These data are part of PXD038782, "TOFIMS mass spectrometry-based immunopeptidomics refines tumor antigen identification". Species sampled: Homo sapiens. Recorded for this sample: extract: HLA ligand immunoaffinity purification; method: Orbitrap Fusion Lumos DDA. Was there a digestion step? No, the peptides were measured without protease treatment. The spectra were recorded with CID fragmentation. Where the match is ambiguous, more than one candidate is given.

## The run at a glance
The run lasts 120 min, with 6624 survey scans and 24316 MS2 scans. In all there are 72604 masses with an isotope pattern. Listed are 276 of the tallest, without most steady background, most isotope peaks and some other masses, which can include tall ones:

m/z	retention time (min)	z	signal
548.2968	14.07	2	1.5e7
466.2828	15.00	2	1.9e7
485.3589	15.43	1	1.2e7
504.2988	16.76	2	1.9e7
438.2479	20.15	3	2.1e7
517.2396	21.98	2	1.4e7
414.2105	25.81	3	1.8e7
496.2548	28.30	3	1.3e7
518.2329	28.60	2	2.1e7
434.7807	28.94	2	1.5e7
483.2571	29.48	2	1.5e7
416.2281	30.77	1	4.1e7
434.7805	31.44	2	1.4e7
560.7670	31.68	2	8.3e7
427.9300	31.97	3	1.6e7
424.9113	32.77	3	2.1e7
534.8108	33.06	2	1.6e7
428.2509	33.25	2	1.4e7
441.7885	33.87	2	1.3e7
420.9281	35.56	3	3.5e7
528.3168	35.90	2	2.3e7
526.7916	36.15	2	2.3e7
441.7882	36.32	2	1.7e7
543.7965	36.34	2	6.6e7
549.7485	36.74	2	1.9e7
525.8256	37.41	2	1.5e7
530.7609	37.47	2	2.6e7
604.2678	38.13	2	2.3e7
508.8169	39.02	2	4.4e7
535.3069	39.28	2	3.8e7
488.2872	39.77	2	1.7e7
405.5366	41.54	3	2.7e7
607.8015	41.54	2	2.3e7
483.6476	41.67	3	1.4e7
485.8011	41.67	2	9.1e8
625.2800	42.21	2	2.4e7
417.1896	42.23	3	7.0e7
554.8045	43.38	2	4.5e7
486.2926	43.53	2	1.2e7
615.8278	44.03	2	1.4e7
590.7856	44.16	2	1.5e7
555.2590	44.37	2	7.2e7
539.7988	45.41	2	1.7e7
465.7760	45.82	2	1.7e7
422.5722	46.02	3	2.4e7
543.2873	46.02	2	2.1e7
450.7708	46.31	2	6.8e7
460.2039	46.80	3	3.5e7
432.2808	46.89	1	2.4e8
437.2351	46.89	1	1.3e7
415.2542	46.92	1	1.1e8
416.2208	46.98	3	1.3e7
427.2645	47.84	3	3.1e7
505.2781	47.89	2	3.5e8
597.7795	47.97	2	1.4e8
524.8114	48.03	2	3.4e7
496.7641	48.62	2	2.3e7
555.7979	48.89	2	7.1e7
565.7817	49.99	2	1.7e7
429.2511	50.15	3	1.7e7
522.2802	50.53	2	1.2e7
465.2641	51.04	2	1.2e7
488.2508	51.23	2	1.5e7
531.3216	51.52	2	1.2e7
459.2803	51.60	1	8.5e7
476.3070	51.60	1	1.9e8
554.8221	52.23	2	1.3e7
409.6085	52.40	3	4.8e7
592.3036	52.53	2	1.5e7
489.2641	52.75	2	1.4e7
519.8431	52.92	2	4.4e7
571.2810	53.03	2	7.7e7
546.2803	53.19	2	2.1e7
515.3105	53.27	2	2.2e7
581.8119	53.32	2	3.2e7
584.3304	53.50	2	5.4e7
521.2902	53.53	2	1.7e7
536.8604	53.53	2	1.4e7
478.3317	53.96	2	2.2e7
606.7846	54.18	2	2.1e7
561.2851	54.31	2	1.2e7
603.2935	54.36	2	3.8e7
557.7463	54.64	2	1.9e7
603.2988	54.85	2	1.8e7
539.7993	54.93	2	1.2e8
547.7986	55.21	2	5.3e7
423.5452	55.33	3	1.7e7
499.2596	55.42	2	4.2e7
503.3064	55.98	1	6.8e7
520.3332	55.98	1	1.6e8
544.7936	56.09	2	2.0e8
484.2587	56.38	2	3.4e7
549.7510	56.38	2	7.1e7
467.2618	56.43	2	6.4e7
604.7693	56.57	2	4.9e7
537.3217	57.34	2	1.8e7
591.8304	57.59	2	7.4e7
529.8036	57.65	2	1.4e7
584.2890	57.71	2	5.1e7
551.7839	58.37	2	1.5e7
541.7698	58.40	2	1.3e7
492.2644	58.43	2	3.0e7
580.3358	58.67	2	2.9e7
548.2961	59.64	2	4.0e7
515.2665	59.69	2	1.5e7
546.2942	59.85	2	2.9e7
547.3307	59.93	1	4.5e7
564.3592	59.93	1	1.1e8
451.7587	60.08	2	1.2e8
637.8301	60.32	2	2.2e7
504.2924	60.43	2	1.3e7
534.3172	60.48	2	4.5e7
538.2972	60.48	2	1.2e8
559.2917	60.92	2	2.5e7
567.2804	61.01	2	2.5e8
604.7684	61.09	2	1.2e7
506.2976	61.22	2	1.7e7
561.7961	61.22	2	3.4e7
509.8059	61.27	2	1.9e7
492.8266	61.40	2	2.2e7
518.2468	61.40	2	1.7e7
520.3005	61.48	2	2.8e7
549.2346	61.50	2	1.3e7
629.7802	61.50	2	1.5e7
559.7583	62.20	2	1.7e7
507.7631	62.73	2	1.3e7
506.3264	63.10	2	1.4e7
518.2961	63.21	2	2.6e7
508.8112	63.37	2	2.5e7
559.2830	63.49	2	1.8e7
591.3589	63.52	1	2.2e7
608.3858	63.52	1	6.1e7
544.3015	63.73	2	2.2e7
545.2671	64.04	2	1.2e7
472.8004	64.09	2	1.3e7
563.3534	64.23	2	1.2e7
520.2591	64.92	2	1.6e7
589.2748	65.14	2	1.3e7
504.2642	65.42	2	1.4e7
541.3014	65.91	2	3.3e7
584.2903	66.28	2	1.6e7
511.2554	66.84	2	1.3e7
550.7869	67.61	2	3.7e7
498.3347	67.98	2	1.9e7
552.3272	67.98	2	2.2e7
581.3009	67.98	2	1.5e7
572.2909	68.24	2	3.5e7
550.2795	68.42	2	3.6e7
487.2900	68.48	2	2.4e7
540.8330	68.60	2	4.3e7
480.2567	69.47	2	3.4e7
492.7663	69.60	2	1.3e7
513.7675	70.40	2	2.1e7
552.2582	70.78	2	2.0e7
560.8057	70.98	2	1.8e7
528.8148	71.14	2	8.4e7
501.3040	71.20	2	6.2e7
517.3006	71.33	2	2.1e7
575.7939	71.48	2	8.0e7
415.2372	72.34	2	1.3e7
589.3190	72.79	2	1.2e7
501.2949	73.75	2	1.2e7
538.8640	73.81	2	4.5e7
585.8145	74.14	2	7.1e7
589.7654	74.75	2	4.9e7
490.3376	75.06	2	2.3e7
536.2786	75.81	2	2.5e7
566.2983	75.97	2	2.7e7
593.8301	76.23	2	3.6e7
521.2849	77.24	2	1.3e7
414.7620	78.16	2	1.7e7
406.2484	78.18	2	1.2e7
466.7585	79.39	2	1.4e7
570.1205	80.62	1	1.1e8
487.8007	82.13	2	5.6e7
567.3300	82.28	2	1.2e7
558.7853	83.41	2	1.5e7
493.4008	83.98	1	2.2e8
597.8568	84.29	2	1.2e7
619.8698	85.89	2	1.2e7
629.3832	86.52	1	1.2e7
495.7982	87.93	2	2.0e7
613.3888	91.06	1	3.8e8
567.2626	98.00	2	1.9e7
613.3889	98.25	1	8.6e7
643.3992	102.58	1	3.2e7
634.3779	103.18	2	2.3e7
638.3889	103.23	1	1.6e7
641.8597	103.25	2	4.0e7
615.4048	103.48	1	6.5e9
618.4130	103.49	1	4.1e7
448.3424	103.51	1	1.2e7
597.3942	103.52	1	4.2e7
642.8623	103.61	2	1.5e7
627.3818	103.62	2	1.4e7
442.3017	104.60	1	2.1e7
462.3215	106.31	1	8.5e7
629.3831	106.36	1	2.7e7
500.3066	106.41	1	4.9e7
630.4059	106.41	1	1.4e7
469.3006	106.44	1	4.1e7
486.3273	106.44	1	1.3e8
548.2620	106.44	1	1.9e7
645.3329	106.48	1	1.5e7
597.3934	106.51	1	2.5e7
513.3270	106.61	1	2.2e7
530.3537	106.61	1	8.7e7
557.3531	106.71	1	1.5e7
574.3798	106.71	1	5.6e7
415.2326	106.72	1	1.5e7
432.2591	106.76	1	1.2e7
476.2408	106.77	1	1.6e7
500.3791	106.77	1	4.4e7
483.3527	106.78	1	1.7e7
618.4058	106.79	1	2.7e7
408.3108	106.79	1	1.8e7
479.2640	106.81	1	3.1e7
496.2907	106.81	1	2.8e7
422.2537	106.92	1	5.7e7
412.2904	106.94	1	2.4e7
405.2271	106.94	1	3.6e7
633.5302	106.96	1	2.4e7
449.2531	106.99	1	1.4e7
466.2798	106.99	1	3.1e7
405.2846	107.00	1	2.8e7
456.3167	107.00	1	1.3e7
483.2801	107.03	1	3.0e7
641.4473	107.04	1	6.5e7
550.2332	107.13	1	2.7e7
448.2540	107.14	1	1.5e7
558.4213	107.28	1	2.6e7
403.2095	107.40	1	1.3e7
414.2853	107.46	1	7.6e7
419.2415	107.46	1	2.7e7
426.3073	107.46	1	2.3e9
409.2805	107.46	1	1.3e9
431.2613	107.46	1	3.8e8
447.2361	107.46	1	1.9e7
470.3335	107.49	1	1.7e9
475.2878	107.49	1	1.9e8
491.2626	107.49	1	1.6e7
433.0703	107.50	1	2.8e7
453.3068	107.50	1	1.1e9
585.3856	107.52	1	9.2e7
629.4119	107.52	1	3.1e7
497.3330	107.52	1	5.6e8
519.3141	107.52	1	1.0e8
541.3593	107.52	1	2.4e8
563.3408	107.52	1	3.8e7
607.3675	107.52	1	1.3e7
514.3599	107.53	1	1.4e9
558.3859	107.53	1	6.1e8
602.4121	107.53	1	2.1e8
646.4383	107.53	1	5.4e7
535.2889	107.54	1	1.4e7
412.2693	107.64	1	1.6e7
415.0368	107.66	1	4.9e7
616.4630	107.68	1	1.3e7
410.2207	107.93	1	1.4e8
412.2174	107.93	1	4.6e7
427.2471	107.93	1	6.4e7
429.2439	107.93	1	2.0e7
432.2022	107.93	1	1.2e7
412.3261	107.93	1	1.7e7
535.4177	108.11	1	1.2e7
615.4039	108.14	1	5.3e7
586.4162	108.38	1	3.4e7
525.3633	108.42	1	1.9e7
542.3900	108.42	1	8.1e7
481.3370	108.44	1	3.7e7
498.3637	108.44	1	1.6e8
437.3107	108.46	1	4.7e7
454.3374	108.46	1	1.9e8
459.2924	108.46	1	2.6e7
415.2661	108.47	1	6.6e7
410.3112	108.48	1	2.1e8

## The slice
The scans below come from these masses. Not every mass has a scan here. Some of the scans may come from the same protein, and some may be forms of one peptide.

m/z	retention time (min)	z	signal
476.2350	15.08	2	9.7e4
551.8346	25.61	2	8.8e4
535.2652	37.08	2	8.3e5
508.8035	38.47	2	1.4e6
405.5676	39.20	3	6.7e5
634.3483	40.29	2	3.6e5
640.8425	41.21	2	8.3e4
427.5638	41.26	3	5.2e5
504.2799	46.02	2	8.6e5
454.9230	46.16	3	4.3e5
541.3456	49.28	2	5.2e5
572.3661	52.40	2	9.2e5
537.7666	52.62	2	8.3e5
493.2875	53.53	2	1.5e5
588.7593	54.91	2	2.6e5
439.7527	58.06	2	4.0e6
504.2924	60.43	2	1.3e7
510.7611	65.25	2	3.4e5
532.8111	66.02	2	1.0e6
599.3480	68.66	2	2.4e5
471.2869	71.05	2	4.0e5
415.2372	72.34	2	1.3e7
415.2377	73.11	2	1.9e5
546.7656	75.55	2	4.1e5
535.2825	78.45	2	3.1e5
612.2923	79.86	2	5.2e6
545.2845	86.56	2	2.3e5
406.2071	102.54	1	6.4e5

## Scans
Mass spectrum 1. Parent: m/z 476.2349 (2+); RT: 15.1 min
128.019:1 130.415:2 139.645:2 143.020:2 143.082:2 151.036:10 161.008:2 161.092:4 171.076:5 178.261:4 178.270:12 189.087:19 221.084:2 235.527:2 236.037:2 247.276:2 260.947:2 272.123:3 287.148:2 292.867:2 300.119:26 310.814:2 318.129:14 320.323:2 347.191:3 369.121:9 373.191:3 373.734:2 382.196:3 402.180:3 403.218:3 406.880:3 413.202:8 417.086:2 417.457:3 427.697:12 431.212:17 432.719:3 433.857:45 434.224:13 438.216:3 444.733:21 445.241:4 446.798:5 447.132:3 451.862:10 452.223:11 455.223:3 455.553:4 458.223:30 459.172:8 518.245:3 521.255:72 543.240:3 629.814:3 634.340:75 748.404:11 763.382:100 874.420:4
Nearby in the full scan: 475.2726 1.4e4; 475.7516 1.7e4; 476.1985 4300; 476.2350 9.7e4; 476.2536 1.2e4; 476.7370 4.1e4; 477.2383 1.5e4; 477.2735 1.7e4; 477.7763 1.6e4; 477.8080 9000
Identified fragments: 161.092 [a2], 171.076 [b2-H2O], 189.087 [b2], 300.119 [b3-H2O], 318.129 [b3], 347.191 [y3], 373.191 [y7-H2O++], 382.196 [y7++], 403.218 [a4], 413.202 [b4-H2O], 431.212 [b4], 432.719 [y8++], 434.224 [y4], 518.245 [b5], 521.255 [y5], 634.340 [y6], 763.382 [y7]
Candidates:
1. STEISSAEK | 99%
Protein: Microtubule-associated protein 4 (MAP4, P27816)

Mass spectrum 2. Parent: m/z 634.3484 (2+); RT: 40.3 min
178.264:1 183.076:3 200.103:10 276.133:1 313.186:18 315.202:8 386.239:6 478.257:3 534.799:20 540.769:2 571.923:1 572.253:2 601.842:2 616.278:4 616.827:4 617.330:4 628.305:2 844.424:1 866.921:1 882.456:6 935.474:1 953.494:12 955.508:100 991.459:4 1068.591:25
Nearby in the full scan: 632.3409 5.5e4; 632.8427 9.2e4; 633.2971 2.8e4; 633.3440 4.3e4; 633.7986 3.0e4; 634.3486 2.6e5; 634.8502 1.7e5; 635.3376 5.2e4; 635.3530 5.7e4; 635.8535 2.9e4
Identified fragments: 183.076 [b2-NH3], 200.103 [b2], 313.186 [b3], 315.202 [y3], 386.239 [y4], 478.257 [y9++], 534.799 [y10++], 882.456 [b8], 935.474 [b9-H2O], 953.494 [b9], 955.508 [y9], 1068.591 [y10]
Candidates:
1. AQLPETEIAPAK | 90%
Protein: Microtubule-associated protein 4 (MAP4, P27816)

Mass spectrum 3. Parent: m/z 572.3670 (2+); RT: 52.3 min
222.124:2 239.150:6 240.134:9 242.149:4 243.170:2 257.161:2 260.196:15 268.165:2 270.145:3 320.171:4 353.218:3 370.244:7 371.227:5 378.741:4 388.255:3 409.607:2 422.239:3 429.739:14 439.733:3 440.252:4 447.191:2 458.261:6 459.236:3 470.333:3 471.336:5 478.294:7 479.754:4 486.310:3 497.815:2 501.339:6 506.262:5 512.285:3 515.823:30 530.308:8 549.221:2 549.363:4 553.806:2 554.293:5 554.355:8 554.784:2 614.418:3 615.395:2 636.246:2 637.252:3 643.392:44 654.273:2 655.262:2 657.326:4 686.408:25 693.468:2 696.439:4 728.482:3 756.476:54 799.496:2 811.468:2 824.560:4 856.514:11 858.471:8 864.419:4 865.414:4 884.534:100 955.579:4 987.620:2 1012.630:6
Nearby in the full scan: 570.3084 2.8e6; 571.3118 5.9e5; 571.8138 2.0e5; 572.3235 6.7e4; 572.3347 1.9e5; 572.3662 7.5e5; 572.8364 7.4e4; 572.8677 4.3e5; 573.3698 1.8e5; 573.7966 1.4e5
Identified fragments: 242.149 [int(LQ)], 243.170 [y2-NH3], 257.161 [int(QK)], 260.196 [y2], 320.171 [b2], 370.244 [y3-H2O], 371.227 [y3-NH3], 378.741 [b6++], 388.255 [y3], 497.815 [b8-H2O++], 501.339 [y4], 530.308 [b4], 614.418 [y5], 615.395 [a5], 643.392 [b5], 693.468 [int(PLLLQK)], 728.482 [a6], 756.476 [b6], 824.560 [y7], 884.534 [b7], 987.620 [y8], 1012.630 [b8]
Candidates:
1. RYPLLLQKI | 99%
Protein: Rho guanine nucleotide exchange factor 37 (ARHGEF37, A1IGU5)

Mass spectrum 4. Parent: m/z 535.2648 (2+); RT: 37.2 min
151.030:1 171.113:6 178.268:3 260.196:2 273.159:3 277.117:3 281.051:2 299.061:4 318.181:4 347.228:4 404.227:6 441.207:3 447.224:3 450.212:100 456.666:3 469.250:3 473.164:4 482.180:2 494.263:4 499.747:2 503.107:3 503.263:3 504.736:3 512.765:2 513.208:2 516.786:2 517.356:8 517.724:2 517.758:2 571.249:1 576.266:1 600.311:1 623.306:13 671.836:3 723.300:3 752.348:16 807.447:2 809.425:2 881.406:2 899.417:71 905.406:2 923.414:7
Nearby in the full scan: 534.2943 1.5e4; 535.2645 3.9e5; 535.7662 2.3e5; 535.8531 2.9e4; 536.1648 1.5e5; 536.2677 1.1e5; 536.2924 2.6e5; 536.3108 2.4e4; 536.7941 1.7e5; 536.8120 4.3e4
Identified fragments: 171.113 [b2], 260.196 [y2], 277.117 [int(FE)], 318.181 [b3], 347.228 [y3], 441.207 [y7-H2O++], 447.224 [b4], 450.212 [y7++], 494.263 [y4], 499.747 [y8++], 503.263 [prec-CH4SO++], 576.266 [b5], 623.306 [y5], 723.300 [b6], 752.348 [y6], 881.406 [y7-H2O], 899.417 [y7], 905.406 [b8-H2O], 923.414 [b8]
Candidates:
1. AVFEEM[Oxidation]SLK | 99%
Protein: Peroxisomal bifunctional enzyme (EHHADH, Q08426)

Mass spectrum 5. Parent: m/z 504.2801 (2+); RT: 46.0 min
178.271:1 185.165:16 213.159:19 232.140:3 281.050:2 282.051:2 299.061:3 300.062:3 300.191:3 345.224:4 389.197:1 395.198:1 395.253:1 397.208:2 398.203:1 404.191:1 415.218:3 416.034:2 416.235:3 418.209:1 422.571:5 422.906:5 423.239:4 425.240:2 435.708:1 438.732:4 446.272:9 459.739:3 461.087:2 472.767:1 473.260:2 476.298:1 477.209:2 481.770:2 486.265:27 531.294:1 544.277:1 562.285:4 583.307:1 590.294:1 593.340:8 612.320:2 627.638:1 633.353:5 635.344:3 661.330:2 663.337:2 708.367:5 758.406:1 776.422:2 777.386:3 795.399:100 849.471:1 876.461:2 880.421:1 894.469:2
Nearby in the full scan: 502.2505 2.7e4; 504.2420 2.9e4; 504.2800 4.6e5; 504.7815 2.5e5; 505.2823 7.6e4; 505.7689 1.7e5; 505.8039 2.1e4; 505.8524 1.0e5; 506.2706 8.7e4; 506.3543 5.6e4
Identified fragments: 185.165 [a2], 213.159 [b2], 232.140 [y2], 300.191 [b3], 345.224 [y3], 389.197 [y7-H2O++], 397.208 [b4-H2O], 398.203 [y7++], 415.218 [b4], 438.732 [y8-H2O++], 446.272 [y4], 544.277 [b5-H2O], 562.285 [b5], 593.340 [y5], 635.344 [a6], 663.337 [b6], 708.367 [y6], 758.406 [b7-H2O], 776.422 [b7], 777.386 [y7-H2O], 795.399 [y7], 876.461 [y8-H2O], 894.469 [y8]
Candidates:
1. IVSDFTIGR | 99%
Protein: Nuclear pore complex protein Nup98-Nup96 (NUP98, P52948)

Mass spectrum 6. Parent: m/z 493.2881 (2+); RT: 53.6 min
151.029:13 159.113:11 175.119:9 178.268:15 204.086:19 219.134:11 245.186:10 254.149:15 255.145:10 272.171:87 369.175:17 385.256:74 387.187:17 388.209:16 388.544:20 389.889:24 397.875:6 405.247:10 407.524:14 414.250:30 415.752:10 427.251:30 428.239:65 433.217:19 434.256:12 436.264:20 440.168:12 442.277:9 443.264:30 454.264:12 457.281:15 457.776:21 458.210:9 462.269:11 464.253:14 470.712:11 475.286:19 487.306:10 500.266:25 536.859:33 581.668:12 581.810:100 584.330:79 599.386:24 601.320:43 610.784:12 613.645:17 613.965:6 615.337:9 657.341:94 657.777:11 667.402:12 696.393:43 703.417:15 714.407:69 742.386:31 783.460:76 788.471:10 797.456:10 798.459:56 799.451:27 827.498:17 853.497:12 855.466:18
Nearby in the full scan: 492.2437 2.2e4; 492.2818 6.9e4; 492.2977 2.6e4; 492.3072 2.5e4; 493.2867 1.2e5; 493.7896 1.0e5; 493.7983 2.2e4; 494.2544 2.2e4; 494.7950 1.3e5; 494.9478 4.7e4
Identified fragments: 175.119 [y1], 254.149 [b3-H2O], 255.145 [y2-NH3], 272.171 [y2], 369.175 [b4-H2O], 385.256 [y3], 387.187 [b4], 405.247 [y7-H2O++], 414.250 [y7++], 500.266 [b5], 599.386 [y5], 601.320 [b6], 696.393 [b7-H2O], 714.407 [b7], 827.498 [y7]
Candidates:
1. GTLDLTLPR | 99%
Protein: Rho guanine nucleotide exchange factor 37 (ARHGEF37, A1IGU5)

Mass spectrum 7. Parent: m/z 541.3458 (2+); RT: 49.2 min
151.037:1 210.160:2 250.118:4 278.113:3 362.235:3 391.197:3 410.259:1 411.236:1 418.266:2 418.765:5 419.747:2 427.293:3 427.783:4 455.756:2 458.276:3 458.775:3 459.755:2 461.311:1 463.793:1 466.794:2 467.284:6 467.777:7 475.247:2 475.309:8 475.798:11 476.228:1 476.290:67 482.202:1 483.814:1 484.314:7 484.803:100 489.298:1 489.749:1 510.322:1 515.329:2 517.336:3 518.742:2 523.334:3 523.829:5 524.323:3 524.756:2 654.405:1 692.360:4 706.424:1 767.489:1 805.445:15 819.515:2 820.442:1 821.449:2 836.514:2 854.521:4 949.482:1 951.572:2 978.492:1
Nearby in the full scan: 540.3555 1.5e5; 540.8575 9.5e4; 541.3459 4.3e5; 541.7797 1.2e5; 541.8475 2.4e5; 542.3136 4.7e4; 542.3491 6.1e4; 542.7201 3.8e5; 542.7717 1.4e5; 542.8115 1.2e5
Identified fragments: 362.235 [b6++], 410.259 [b7-NH3++], 467.284 [b8-H2O++], 467.777 [b8-NH3++], 475.798 [y8-H2O++], 476.290 [b8++], 484.803 [y8++], 515.329 [y4], 654.405 [y5-NH3], 767.489 [y6-NH3], 819.515 [b7-NH3], 854.521 [y7-NH3], 951.572 [b8]
Candidates:
1. IPSLRRLDL-[Amidated] | 99%
Protein: Leucine-rich repeat-containing protein 4C (LRRC4C, Q9HCJ2)

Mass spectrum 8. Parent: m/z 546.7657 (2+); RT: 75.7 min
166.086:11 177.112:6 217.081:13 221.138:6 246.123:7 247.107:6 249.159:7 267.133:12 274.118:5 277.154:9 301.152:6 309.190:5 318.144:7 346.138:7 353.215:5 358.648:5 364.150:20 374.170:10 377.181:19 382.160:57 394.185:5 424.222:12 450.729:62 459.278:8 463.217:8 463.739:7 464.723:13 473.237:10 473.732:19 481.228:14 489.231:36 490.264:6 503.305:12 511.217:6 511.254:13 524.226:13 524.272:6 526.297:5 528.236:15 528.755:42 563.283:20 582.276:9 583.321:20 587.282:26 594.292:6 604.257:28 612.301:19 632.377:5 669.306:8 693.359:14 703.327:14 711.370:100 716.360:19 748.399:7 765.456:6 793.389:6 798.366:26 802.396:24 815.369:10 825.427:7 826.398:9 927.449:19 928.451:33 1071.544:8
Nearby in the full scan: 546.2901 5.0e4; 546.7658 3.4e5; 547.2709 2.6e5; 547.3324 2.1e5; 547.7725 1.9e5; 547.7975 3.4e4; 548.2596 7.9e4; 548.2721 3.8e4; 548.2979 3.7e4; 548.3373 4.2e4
Identified fragments: 166.086 [y1], 249.159 [a2], 267.133 [y2], 277.154 [b2], 364.150 [y3-H2O], 382.160 [y3], 424.222 [b3], 463.217 [y4-H2O], 481.228 [y4], 511.254 [b4], 582.276 [y5], 594.292 [b5-H2O], 612.301 [b5], 669.306 [y6], 693.359 [b6-H2O], 711.370 [b6], 798.366 [y7-H2O], 826.398 [b7], 927.449 [b8]
Candidates:
1. LYFSTVDTF | 99%
Protein: EvC complex member EVC (EVC, P57679)

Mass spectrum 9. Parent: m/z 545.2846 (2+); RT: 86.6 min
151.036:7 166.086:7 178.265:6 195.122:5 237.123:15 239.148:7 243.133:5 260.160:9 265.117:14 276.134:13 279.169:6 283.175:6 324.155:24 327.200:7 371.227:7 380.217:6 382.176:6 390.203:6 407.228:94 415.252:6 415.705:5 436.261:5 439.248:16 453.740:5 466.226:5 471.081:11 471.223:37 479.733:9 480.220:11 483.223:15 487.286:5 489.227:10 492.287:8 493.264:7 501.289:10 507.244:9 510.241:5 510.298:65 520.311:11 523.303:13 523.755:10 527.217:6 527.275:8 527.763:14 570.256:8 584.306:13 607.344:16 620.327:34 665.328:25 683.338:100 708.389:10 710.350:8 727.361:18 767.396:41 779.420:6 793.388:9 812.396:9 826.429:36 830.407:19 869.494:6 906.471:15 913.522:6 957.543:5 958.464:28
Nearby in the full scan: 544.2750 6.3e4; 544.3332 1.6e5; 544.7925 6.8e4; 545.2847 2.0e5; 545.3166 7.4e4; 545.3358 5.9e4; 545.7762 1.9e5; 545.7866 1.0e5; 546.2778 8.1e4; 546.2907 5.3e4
Identified fragments: 243.133 [y2-NH3], 260.160 [y2], 382.176 [b3], 390.203 [y3-NH3], 407.228 [y3], 483.223 [b4], 520.311 [y4], 570.256 [b5], 607.344 [y5], 665.328 [b6-H2O], 683.338 [b6], 708.389 [y6], 812.396 [b7-H2O], 830.407 [b7], 958.464 [b8]
Candidates:
1. FYATSIFQL | 99%
Protein: Serine/threonine-protein kinase 36 (STK36, Q9NRP7)
Apparently also in the isolation window: LYTELFTGF (2+), giving 166.086 [y1], 324.155 [y3], 471.223 [y4], 507.244 [b4], 584.306 [y5], 620.327 [b5], 767.396 [b6]

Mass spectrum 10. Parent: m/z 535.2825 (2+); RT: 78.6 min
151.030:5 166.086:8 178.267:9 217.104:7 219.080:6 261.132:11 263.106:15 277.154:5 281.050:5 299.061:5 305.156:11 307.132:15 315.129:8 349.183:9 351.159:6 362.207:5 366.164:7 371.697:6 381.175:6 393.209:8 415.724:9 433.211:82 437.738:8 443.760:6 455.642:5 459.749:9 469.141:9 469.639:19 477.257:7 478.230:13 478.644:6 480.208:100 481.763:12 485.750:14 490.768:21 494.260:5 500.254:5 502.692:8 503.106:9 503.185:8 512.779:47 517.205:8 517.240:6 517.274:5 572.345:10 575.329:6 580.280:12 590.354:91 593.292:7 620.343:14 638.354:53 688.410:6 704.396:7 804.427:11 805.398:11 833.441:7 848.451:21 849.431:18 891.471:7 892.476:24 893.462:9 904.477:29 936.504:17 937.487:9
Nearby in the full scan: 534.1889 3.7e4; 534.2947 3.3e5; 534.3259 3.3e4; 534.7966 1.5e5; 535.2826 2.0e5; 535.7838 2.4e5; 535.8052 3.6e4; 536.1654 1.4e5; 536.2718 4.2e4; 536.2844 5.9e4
Identified fragments: 166.086 [y1], 277.154 [b2], 315.129 [int(NEA)], 366.164 [y3], 480.208 [y4], 572.345 [b5-H2O], 590.354 [b5], 593.292 [y5], 704.396 [b6], 833.441 [b7], 904.477 [b8]
Candidates:
1. LYSLINEAF | 99%
Protein: Peroxisomal bifunctional enzyme (EHHADH, Q08426)

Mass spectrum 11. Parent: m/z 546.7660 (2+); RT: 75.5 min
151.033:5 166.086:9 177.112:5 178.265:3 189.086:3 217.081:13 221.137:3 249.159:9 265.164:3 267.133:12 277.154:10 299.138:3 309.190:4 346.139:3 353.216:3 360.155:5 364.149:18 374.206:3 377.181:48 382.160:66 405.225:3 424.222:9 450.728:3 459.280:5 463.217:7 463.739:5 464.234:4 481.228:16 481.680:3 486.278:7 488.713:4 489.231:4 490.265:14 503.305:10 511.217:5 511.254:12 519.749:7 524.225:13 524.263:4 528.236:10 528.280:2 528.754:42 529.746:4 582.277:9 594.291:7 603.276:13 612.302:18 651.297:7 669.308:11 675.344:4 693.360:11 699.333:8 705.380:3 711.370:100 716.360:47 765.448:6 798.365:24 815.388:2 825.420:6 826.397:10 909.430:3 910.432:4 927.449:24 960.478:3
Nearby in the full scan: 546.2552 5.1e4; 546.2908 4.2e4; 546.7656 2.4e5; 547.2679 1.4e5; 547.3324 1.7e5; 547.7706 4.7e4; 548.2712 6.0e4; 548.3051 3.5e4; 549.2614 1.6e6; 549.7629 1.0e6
The same precursor as scan 8 and at about the same time. Shared peaks include that scan's b7, b8, y1, y2, y3, y4, y5 and y6.
Identified fragments: 166.086 [y1], 189.086 [int(ST)], 217.081 [int(DT)], 249.159 [a2], 267.133 [y2], 277.154 [b2], 364.149 [y3-H2O], 382.160 [y3], 424.222 [b3], 463.217 [y4-H2O], 481.228 [y4], 511.254 [b4], 582.277 [y5], 594.291 [b5-H2O], 612.302 [b5], 651.297 [y6-H2O], 669.308 [y6], 693.360 [b6-H2O], 711.370 [b6], 798.365 [y7-H2O], 826.397 [b7], 909.430 [b8-H2O], 910.432 [b8-H2O iso1], 927.449 [b8]
Candidates:
1. LYFSTVDTF | 99%
Protein: EvC complex member EVC (EVC, P57679)

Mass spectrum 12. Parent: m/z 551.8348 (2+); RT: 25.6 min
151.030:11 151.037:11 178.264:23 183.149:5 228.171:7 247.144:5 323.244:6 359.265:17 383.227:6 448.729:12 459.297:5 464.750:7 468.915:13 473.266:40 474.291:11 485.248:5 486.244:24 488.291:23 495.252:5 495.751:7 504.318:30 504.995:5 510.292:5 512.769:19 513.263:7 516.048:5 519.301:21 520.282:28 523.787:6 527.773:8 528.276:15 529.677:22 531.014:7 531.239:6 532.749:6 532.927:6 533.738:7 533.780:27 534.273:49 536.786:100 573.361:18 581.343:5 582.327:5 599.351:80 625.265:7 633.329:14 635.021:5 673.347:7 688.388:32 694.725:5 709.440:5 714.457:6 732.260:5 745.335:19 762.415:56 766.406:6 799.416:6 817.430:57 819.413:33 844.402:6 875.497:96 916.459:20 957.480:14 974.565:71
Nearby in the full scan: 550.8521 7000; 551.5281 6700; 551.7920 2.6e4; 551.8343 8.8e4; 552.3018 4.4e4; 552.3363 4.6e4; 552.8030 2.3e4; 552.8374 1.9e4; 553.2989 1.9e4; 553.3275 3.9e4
Identified fragments: 228.171 [b2], 323.244 [b3-H2O], 504.318 [b4], 582.327 [y5-NH3], 599.351 [y5], 714.457 [b6], 762.415 [y6], 875.497 [y7], 974.565 [y8]
Candidates:
1. KVIYPINQK | 99%
Protein: EvC complex member EVC (EVC, P57679)

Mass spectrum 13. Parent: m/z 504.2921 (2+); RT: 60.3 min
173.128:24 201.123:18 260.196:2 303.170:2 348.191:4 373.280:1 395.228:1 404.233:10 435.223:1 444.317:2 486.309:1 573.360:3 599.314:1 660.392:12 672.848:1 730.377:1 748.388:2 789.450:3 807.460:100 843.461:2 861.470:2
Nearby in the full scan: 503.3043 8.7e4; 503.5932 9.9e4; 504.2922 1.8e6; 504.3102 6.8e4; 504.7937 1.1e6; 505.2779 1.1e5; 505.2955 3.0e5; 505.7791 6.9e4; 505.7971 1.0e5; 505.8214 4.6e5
Identified fragments: 173.128 [a2], 201.123 [b2], 260.196 [y2], 348.191 [b3], 373.280 [y3], 395.228 [y7-H2O++], 404.233 [y7++], 435.223 [b4], 444.317 [y4], 573.360 [y5], 660.392 [y6], 730.377 [b7-H2O], 748.388 [b7], 789.450 [y7-H2O], 807.460 [y7], 843.461 [b8-H2O], 861.470 [b8]
Candidates:
1. SIFSEALLK | 99%
Protein: Peroxisomal bifunctional enzyme (EHHADH, Q08426)

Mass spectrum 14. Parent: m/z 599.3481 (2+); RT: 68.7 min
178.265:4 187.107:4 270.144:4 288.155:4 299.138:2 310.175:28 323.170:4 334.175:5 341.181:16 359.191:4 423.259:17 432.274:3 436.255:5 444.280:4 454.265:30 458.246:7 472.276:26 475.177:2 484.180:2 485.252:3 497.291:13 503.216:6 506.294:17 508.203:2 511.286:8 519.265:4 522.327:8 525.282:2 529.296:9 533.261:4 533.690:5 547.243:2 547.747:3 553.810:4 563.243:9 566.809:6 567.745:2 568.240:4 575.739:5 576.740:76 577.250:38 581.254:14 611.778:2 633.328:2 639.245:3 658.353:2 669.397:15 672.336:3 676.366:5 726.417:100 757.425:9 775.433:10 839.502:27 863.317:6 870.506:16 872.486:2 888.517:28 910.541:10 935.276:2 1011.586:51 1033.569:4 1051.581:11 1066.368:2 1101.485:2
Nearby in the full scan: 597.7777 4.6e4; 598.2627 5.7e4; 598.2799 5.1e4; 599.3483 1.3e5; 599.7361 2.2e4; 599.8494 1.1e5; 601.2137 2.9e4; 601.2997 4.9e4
Identified fragments: 187.107 [b2], 270.144 [b3-H2O], 288.155 [b3], 310.175 [y2], 341.181 [b4-H2O], 359.191 [b4], 423.259 [y3], 444.280 [a5], 454.265 [b5-H2O], 472.276 [b5], 497.291 [y9-H2O++], 506.294 [y9++], 511.286 [b6-H2O], 522.327 [y4], 529.296 [b6], 658.353 [b7-H2O], 669.397 [y5], 676.366 [b7], 726.417 [y6], 757.425 [b8-H2O], 775.433 [b8], 839.502 [y7], 870.506 [b9-H2O], 888.517 [b9], 910.541 [y8], 1011.586 [y9], 1033.569 [b10-H2O], 1051.581 [b10]
Candidates:
1. SVTALGFVLYK | 99%
Protein: Amine oxidase [flavin-containing] A (MAOA, P21397)

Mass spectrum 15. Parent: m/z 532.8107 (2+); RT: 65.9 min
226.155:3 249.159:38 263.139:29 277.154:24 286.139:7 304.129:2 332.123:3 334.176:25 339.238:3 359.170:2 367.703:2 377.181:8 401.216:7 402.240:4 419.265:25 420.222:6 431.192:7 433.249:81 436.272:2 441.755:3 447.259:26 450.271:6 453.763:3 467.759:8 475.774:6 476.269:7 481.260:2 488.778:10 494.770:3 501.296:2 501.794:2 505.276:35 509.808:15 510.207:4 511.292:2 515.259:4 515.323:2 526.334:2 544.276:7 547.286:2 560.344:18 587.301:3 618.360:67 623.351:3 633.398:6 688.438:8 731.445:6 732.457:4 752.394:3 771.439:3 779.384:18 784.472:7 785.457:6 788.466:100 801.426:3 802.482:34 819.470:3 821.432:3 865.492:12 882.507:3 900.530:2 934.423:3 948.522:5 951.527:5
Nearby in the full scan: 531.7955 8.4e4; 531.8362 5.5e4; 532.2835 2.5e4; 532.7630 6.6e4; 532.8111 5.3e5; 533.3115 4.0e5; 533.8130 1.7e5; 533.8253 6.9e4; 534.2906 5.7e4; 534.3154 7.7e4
Identified fragments: 249.159 [a2], 263.139 [y2], 277.154 [b2], 334.176 [b3], 359.170 [y3-H2O], 377.181 [y3], 419.265 [a4], 441.755 [b8-NH3++], 447.259 [b4], 450.271 [b8++], 467.759 [y8-NH3++], 476.269 [y8++], 505.276 [y4], 560.344 [b5], 618.360 [y5], 688.438 [b6], 731.445 [y6], 771.439 [y7-NH3], 784.472 [b7-H2O], 785.457 [b7-NH3], 788.466 [y7], 802.482 [b7], 882.507 [b8-NH3], 951.527 [y8]
Candidates:
1. IYGLLKNPF | 99%
Protein: ATP-dependent zinc metalloprotease YME1L1 (YME1L1, Q96TA2)

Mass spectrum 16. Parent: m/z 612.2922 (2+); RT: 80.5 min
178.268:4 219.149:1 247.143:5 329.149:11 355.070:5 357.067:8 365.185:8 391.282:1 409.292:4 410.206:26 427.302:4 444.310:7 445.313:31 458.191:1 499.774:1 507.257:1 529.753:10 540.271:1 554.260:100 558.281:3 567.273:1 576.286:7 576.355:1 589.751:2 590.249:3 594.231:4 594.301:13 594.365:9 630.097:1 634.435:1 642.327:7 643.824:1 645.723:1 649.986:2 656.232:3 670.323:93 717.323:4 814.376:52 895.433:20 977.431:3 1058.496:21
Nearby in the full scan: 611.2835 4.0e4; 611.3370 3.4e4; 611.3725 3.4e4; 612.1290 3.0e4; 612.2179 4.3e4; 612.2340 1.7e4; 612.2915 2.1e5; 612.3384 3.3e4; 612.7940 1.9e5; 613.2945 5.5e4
Identified fragments: 219.149 [a2], 247.143 [b2], 329.149 [y2], 410.206 [b3], 507.257 [b4], 554.260 [y4], 642.327 [a5], 670.323 [b5], 717.323 [y5], 814.376 [y6], 895.433 [b7], 977.431 [y7], 1058.496 [b8]
Candidates:
1. VFYPYPQYF | 99%
Protein: Inactive hydroxysteroid dehydrogenase-like protein 1 (HSDL1, Q3SXM5)

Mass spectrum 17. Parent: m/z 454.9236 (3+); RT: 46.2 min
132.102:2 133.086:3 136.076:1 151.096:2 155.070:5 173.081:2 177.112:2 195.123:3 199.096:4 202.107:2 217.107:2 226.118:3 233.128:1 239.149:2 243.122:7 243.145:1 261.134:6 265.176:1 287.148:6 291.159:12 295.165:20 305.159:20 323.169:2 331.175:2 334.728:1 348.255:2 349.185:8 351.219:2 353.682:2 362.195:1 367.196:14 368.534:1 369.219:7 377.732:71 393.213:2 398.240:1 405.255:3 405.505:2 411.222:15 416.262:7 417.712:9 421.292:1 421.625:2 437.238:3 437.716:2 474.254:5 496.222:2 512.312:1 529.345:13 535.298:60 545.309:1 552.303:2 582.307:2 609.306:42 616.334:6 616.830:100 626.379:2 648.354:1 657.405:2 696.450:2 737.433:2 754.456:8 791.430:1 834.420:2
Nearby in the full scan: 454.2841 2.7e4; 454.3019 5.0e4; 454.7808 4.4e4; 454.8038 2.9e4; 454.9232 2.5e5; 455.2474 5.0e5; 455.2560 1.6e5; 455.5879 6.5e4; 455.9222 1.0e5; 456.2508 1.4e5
Identified fragments: 132.102 [y1], 136.076 [imm Y], 265.176 [y4++], 305.159 [b5++], 353.682 [b6++], 369.219 [y6-NH3++], 377.732 [y6++], 416.262 [y3], 417.712 [b7++], 474.254 [b8++], 496.222 [b4], 529.345 [y4], 545.309 [b5-CH4SO], 552.303 [b9++], 609.306 [b5], 616.334 [b10++], 657.405 [y5], 737.433 [y6-NH3], 754.456 [y6], 834.420 [b7]
Candidates:
1. KYM[Oxidation]GIPQIRQL | 98%
Protein: Vacuolar protein sorting-associated protein 53 homolog (VPS53, Q5VIR6)

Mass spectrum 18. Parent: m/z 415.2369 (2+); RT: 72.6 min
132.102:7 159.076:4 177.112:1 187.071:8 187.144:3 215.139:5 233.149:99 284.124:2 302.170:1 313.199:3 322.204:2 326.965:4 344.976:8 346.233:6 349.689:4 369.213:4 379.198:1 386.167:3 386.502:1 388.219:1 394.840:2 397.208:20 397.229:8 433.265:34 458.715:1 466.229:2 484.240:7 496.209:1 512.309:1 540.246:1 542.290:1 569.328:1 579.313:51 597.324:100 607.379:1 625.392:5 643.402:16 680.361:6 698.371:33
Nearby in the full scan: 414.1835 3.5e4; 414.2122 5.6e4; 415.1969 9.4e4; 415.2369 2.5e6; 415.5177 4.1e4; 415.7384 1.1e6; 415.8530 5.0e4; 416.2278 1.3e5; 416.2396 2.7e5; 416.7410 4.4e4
Identified fragments: 132.102 [y1], 159.076 [a2], 187.071 [b2], 215.139 [y2-H2O], 233.149 [y2], 284.124 [b3], 302.170 [int(SIT)], 346.233 [y3], 369.213 [a4], 379.198 [b4-H2O], 397.208 [b4], 433.265 [y4], 466.229 [b5-H2O], 484.240 [b5], 512.309 [int(PISIT)], 569.328 [a6], 579.313 [b6-H2O], 597.324 [b6], 625.392 [y6-H2O], 643.402 [y6], 680.361 [b7-H2O], 698.371 [b7]
Candidates:
1. DAPISITL | 99%
Protein: Amine oxidase [flavin-containing] A (MAOA, P21397)

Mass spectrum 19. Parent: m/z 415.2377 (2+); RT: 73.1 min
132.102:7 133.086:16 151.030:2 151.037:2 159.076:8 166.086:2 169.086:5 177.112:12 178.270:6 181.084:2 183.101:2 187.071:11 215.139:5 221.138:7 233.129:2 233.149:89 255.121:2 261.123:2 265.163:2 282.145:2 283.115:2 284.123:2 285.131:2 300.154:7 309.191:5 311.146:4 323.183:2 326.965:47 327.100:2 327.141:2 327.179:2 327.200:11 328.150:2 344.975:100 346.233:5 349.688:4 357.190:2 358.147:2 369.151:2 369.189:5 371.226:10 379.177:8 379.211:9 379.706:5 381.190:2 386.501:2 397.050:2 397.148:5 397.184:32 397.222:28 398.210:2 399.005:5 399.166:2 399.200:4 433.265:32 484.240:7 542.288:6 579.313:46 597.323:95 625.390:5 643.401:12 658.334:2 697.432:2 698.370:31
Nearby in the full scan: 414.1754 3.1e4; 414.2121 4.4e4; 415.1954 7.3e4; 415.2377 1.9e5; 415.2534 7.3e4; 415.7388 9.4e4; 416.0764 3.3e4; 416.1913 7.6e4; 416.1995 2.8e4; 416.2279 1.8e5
Same precursor as scan 18. Recurring here: scan 18's b5, b6, b7, y1, y2, y3, y4 and y6.
Identified fragments: 132.102 [y1], 159.076 [a2], 187.071 [b2], 215.139 [y2-H2O], 233.149 [y2], 284.123 [b3], 346.233 [y3], 433.265 [y4], 484.240 [b5], 579.313 [b6-H2O], 597.323 [b6], 625.390 [y6-H2O], 643.401 [y6], 698.370 [b7]
Candidates:
1. DAPISITL | 99%
Protein: Amine oxidase [flavin-containing] A (MAOA, P21397)

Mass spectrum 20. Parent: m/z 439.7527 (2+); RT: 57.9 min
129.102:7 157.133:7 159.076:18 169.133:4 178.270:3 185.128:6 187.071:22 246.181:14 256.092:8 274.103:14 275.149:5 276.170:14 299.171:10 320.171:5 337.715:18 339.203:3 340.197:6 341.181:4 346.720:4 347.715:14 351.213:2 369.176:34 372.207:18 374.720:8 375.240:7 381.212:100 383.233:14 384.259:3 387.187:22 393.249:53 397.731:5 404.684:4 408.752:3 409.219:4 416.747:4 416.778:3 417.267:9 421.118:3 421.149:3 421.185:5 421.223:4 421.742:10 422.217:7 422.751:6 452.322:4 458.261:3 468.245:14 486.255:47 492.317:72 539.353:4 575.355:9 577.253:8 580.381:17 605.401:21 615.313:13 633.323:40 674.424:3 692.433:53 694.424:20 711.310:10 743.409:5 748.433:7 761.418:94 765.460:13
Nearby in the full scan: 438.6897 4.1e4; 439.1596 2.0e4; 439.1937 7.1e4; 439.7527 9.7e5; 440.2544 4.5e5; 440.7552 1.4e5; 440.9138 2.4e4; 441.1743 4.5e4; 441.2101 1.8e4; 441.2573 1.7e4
Identified fragments: 159.076 [a2], 187.071 [b2], 246.181 [y2], 256.092 [b3-H2O], 274.103 [b3], 276.170 [int(FK)], 337.715 [y6-H2O++], 346.720 [y6++], 369.176 [b4-H2O], 372.207 [b7-H2O++], 375.240 [y3-H2O], 381.212 [b7++], 387.187 [b4], 393.249 [y3], 458.261 [a5], 468.245 [b5-H2O], 486.255 [b5], 492.317 [y4], 605.401 [y5], 615.313 [b6-H2O], 633.323 [b6], 674.424 [y6-H2O], 692.433 [y6], 743.409 [b7-H2O], 761.418 [b7]
Candidates:
1. DASLVFKV | 99%
Protein: ATP-binding cassette sub-family E member 1 (ABCE1, P61221)

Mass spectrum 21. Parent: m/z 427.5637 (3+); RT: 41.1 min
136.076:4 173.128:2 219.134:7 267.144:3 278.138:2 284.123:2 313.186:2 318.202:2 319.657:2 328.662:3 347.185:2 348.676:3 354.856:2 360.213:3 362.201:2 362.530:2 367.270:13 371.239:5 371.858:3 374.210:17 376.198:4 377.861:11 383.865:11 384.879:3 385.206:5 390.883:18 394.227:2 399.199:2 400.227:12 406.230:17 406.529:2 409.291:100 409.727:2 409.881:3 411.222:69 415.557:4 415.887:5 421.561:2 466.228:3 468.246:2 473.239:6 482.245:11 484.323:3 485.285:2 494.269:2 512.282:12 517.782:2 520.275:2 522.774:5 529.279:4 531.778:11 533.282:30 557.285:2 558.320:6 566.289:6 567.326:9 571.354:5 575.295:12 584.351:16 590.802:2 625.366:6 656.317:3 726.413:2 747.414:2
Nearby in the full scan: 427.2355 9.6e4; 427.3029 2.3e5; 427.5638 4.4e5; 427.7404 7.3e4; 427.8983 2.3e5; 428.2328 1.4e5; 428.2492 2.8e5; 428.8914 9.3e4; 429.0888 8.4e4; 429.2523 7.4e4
Identified fragments: 219.134 [y2], 278.138 [b5++], 313.186 [y6++], 318.202 [y3], 319.657 [b6-H2O++], 328.662 [b6++], 376.198 [b7-H2O++], 385.206 [b7++], 406.230 [prec-CH4SO+++], 421.561 [prec-H2O+++], 473.239 [b9-H2O++], 482.245 [b9++], 494.269 [y5-H2O], 512.282 [y5], 522.774 [b10-H2O++], 531.778 [b10++], 558.320 [y11-H2O++], 566.289 [b11-H2O++], 567.326 [y11++], 575.295 [b11++], 625.366 [y6], 656.317 [b6], 726.413 [y7]
Candidates:
1. M[Oxidation]PRGPTLGHVSL | 99%
Protein: ATP-dependent zinc metalloprotease YME1L1 (YME1L1, Q96TA2)

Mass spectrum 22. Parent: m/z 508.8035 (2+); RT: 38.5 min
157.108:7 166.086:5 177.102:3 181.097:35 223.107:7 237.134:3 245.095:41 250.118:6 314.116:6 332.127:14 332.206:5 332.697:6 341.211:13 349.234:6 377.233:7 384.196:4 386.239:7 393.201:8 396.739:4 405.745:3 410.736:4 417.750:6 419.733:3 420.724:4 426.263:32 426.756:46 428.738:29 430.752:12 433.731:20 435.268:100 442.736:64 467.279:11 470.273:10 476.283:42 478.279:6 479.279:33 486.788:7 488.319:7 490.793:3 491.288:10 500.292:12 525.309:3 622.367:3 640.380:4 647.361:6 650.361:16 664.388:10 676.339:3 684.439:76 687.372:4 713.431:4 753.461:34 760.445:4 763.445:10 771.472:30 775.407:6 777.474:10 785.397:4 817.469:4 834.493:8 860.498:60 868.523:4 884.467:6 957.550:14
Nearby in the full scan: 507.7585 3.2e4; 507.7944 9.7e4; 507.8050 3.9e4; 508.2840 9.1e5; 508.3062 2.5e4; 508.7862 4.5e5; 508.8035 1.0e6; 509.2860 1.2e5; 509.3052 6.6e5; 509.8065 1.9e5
Identified fragments: 166.086 [y1], 223.107 [y2], 237.134 [b2-NH3], 332.206 [b6-H2O++], 332.697 [b6-NH3++], 341.211 [b6++], 349.234 [b3-H2O], 417.750 [b8-NH3++], 426.263 [b8++], 430.752 [y8++], 500.292 [prec-NH3++], 525.309 [b5], 650.361 [y6], 664.388 [b6-NH3], 763.445 [y7], 777.474 [b7-NH3], 834.493 [b8-NH3], 860.498 [y8]
Candidates:
1. RPLGTRLGF | 99%
Protein: NADH dehydrogenase [ubiquinone] 1 beta subcomplex subunit 5, mitochondrial (NDUFB5, O43674)
Apparently also in the isolation window: M[Oxidation]PSPVRTVI (2+), giving 245.095 [b2], 332.127 [b3], 488.319 [y4], 684.439 [y6], 771.472 [y7], 785.397 [b7], 868.523 [y8], 884.467 [b8]

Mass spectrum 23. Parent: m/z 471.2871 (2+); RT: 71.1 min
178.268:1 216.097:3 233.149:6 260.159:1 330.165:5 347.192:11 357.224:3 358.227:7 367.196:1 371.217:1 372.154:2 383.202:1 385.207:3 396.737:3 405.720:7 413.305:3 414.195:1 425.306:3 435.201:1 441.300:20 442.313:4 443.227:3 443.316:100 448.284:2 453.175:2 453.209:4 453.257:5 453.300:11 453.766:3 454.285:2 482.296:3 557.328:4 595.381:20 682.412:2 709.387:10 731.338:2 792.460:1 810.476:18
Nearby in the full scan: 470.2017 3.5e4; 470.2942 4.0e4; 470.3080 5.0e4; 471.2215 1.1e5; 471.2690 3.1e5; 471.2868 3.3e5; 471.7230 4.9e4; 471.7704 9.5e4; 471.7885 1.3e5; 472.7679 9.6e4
Identified fragments: 260.159 [y2], 330.165 [y3-NH3], 347.192 [y3], 482.296 [b5], 595.381 [b6], 682.412 [b7], 792.460 [b8-H2O], 810.476 [b8]
Candidates:
1. SPALLLSQL | 45%
2. LPASLISQI | 30%
3. VTLPAISQI | 5%
4. other | 20%

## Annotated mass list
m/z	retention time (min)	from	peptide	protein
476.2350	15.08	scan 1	STEISSAEK	MAP4
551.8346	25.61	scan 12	KVIYPINQK	EVC
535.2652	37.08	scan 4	AVFEEM[Oxidation]SLK	EHHADH
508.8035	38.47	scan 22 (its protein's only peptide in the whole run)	RPLGTRLGF	NDUFB5 (rests on one peptide)
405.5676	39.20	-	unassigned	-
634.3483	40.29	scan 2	AQLPETEIAPAK	MAP4
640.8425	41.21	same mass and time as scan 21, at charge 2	M[Oxidation]PRGPTLGHVSL	YME1L1
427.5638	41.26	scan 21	M[Oxidation]PRGPTLGHVSL	YME1L1
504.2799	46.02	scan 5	IVSDFTIGR	NUP98
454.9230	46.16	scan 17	KYM[Oxidation]GIPQIRQL	VPS53
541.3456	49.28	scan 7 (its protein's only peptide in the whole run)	IPSLRRLDL-[Amidated]	LRRC4C (rests on one peptide)
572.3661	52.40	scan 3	RYPLLLQKI	ARHGEF37
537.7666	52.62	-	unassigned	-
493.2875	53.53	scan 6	GTLDLTLPR	ARHGEF37
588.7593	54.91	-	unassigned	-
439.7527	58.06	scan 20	DASLVFKV	ABCE1
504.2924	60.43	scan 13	SIFSEALLK	EHHADH
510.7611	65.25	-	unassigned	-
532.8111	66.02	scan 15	IYGLLKNPF	YME1L1
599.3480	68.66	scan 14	SVTALGFVLYK	MAOA
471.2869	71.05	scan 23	SPALLLSQL (only a guess)	-
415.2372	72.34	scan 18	DAPISITL	MAOA
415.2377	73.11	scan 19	DAPISITL	MAOA
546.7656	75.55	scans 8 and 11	LYFSTVDTF	EVC
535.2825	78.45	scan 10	LYSLINEAF	EHHADH
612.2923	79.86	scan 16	VFYPYPQYF	HSDL1
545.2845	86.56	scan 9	FYATSIFQL	STK36
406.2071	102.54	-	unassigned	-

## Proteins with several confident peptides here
- Scans 1 and 2: 2 peptides of Microtubule-associated protein 4 (MAP4, P27816). These scans cover residues 427-435 and 479-490 of its 1152 residues.
- Scans 3 and 6: 2 peptides of Rho guanine nucleotide exchange factor 37 (ARHGEF37, A1IGU5). These scans cover residues 174-182 and 521-529 of its 675 residues.
- Scans 4, 10 and 13: 3 peptides of Peroxisomal bifunctional enzyme (EHHADH, Q08426). These scans cover residues 211-219, 381-389 and 624-632 of its 723 residues.
- Scans 8, 11 and 12: 2 peptides of EvC complex member EVC (EVC, P57679). These scans cover residues 118-126 and 523-531 of its 992 residues.
- Scans 14, 18 and 19: 2 peptides of Amine oxidase [flavin-containing] A (MAOA, P21397). These scans cover residues 330-337 and 510-520 of its 527 residues.
- Scans 15 and 21: 2 peptides of ATP-dependent zinc metalloprotease YME1L1 (YME1L1, Q96TA2). These scans cover residues 305-313 and 622-633 of its 773 residues.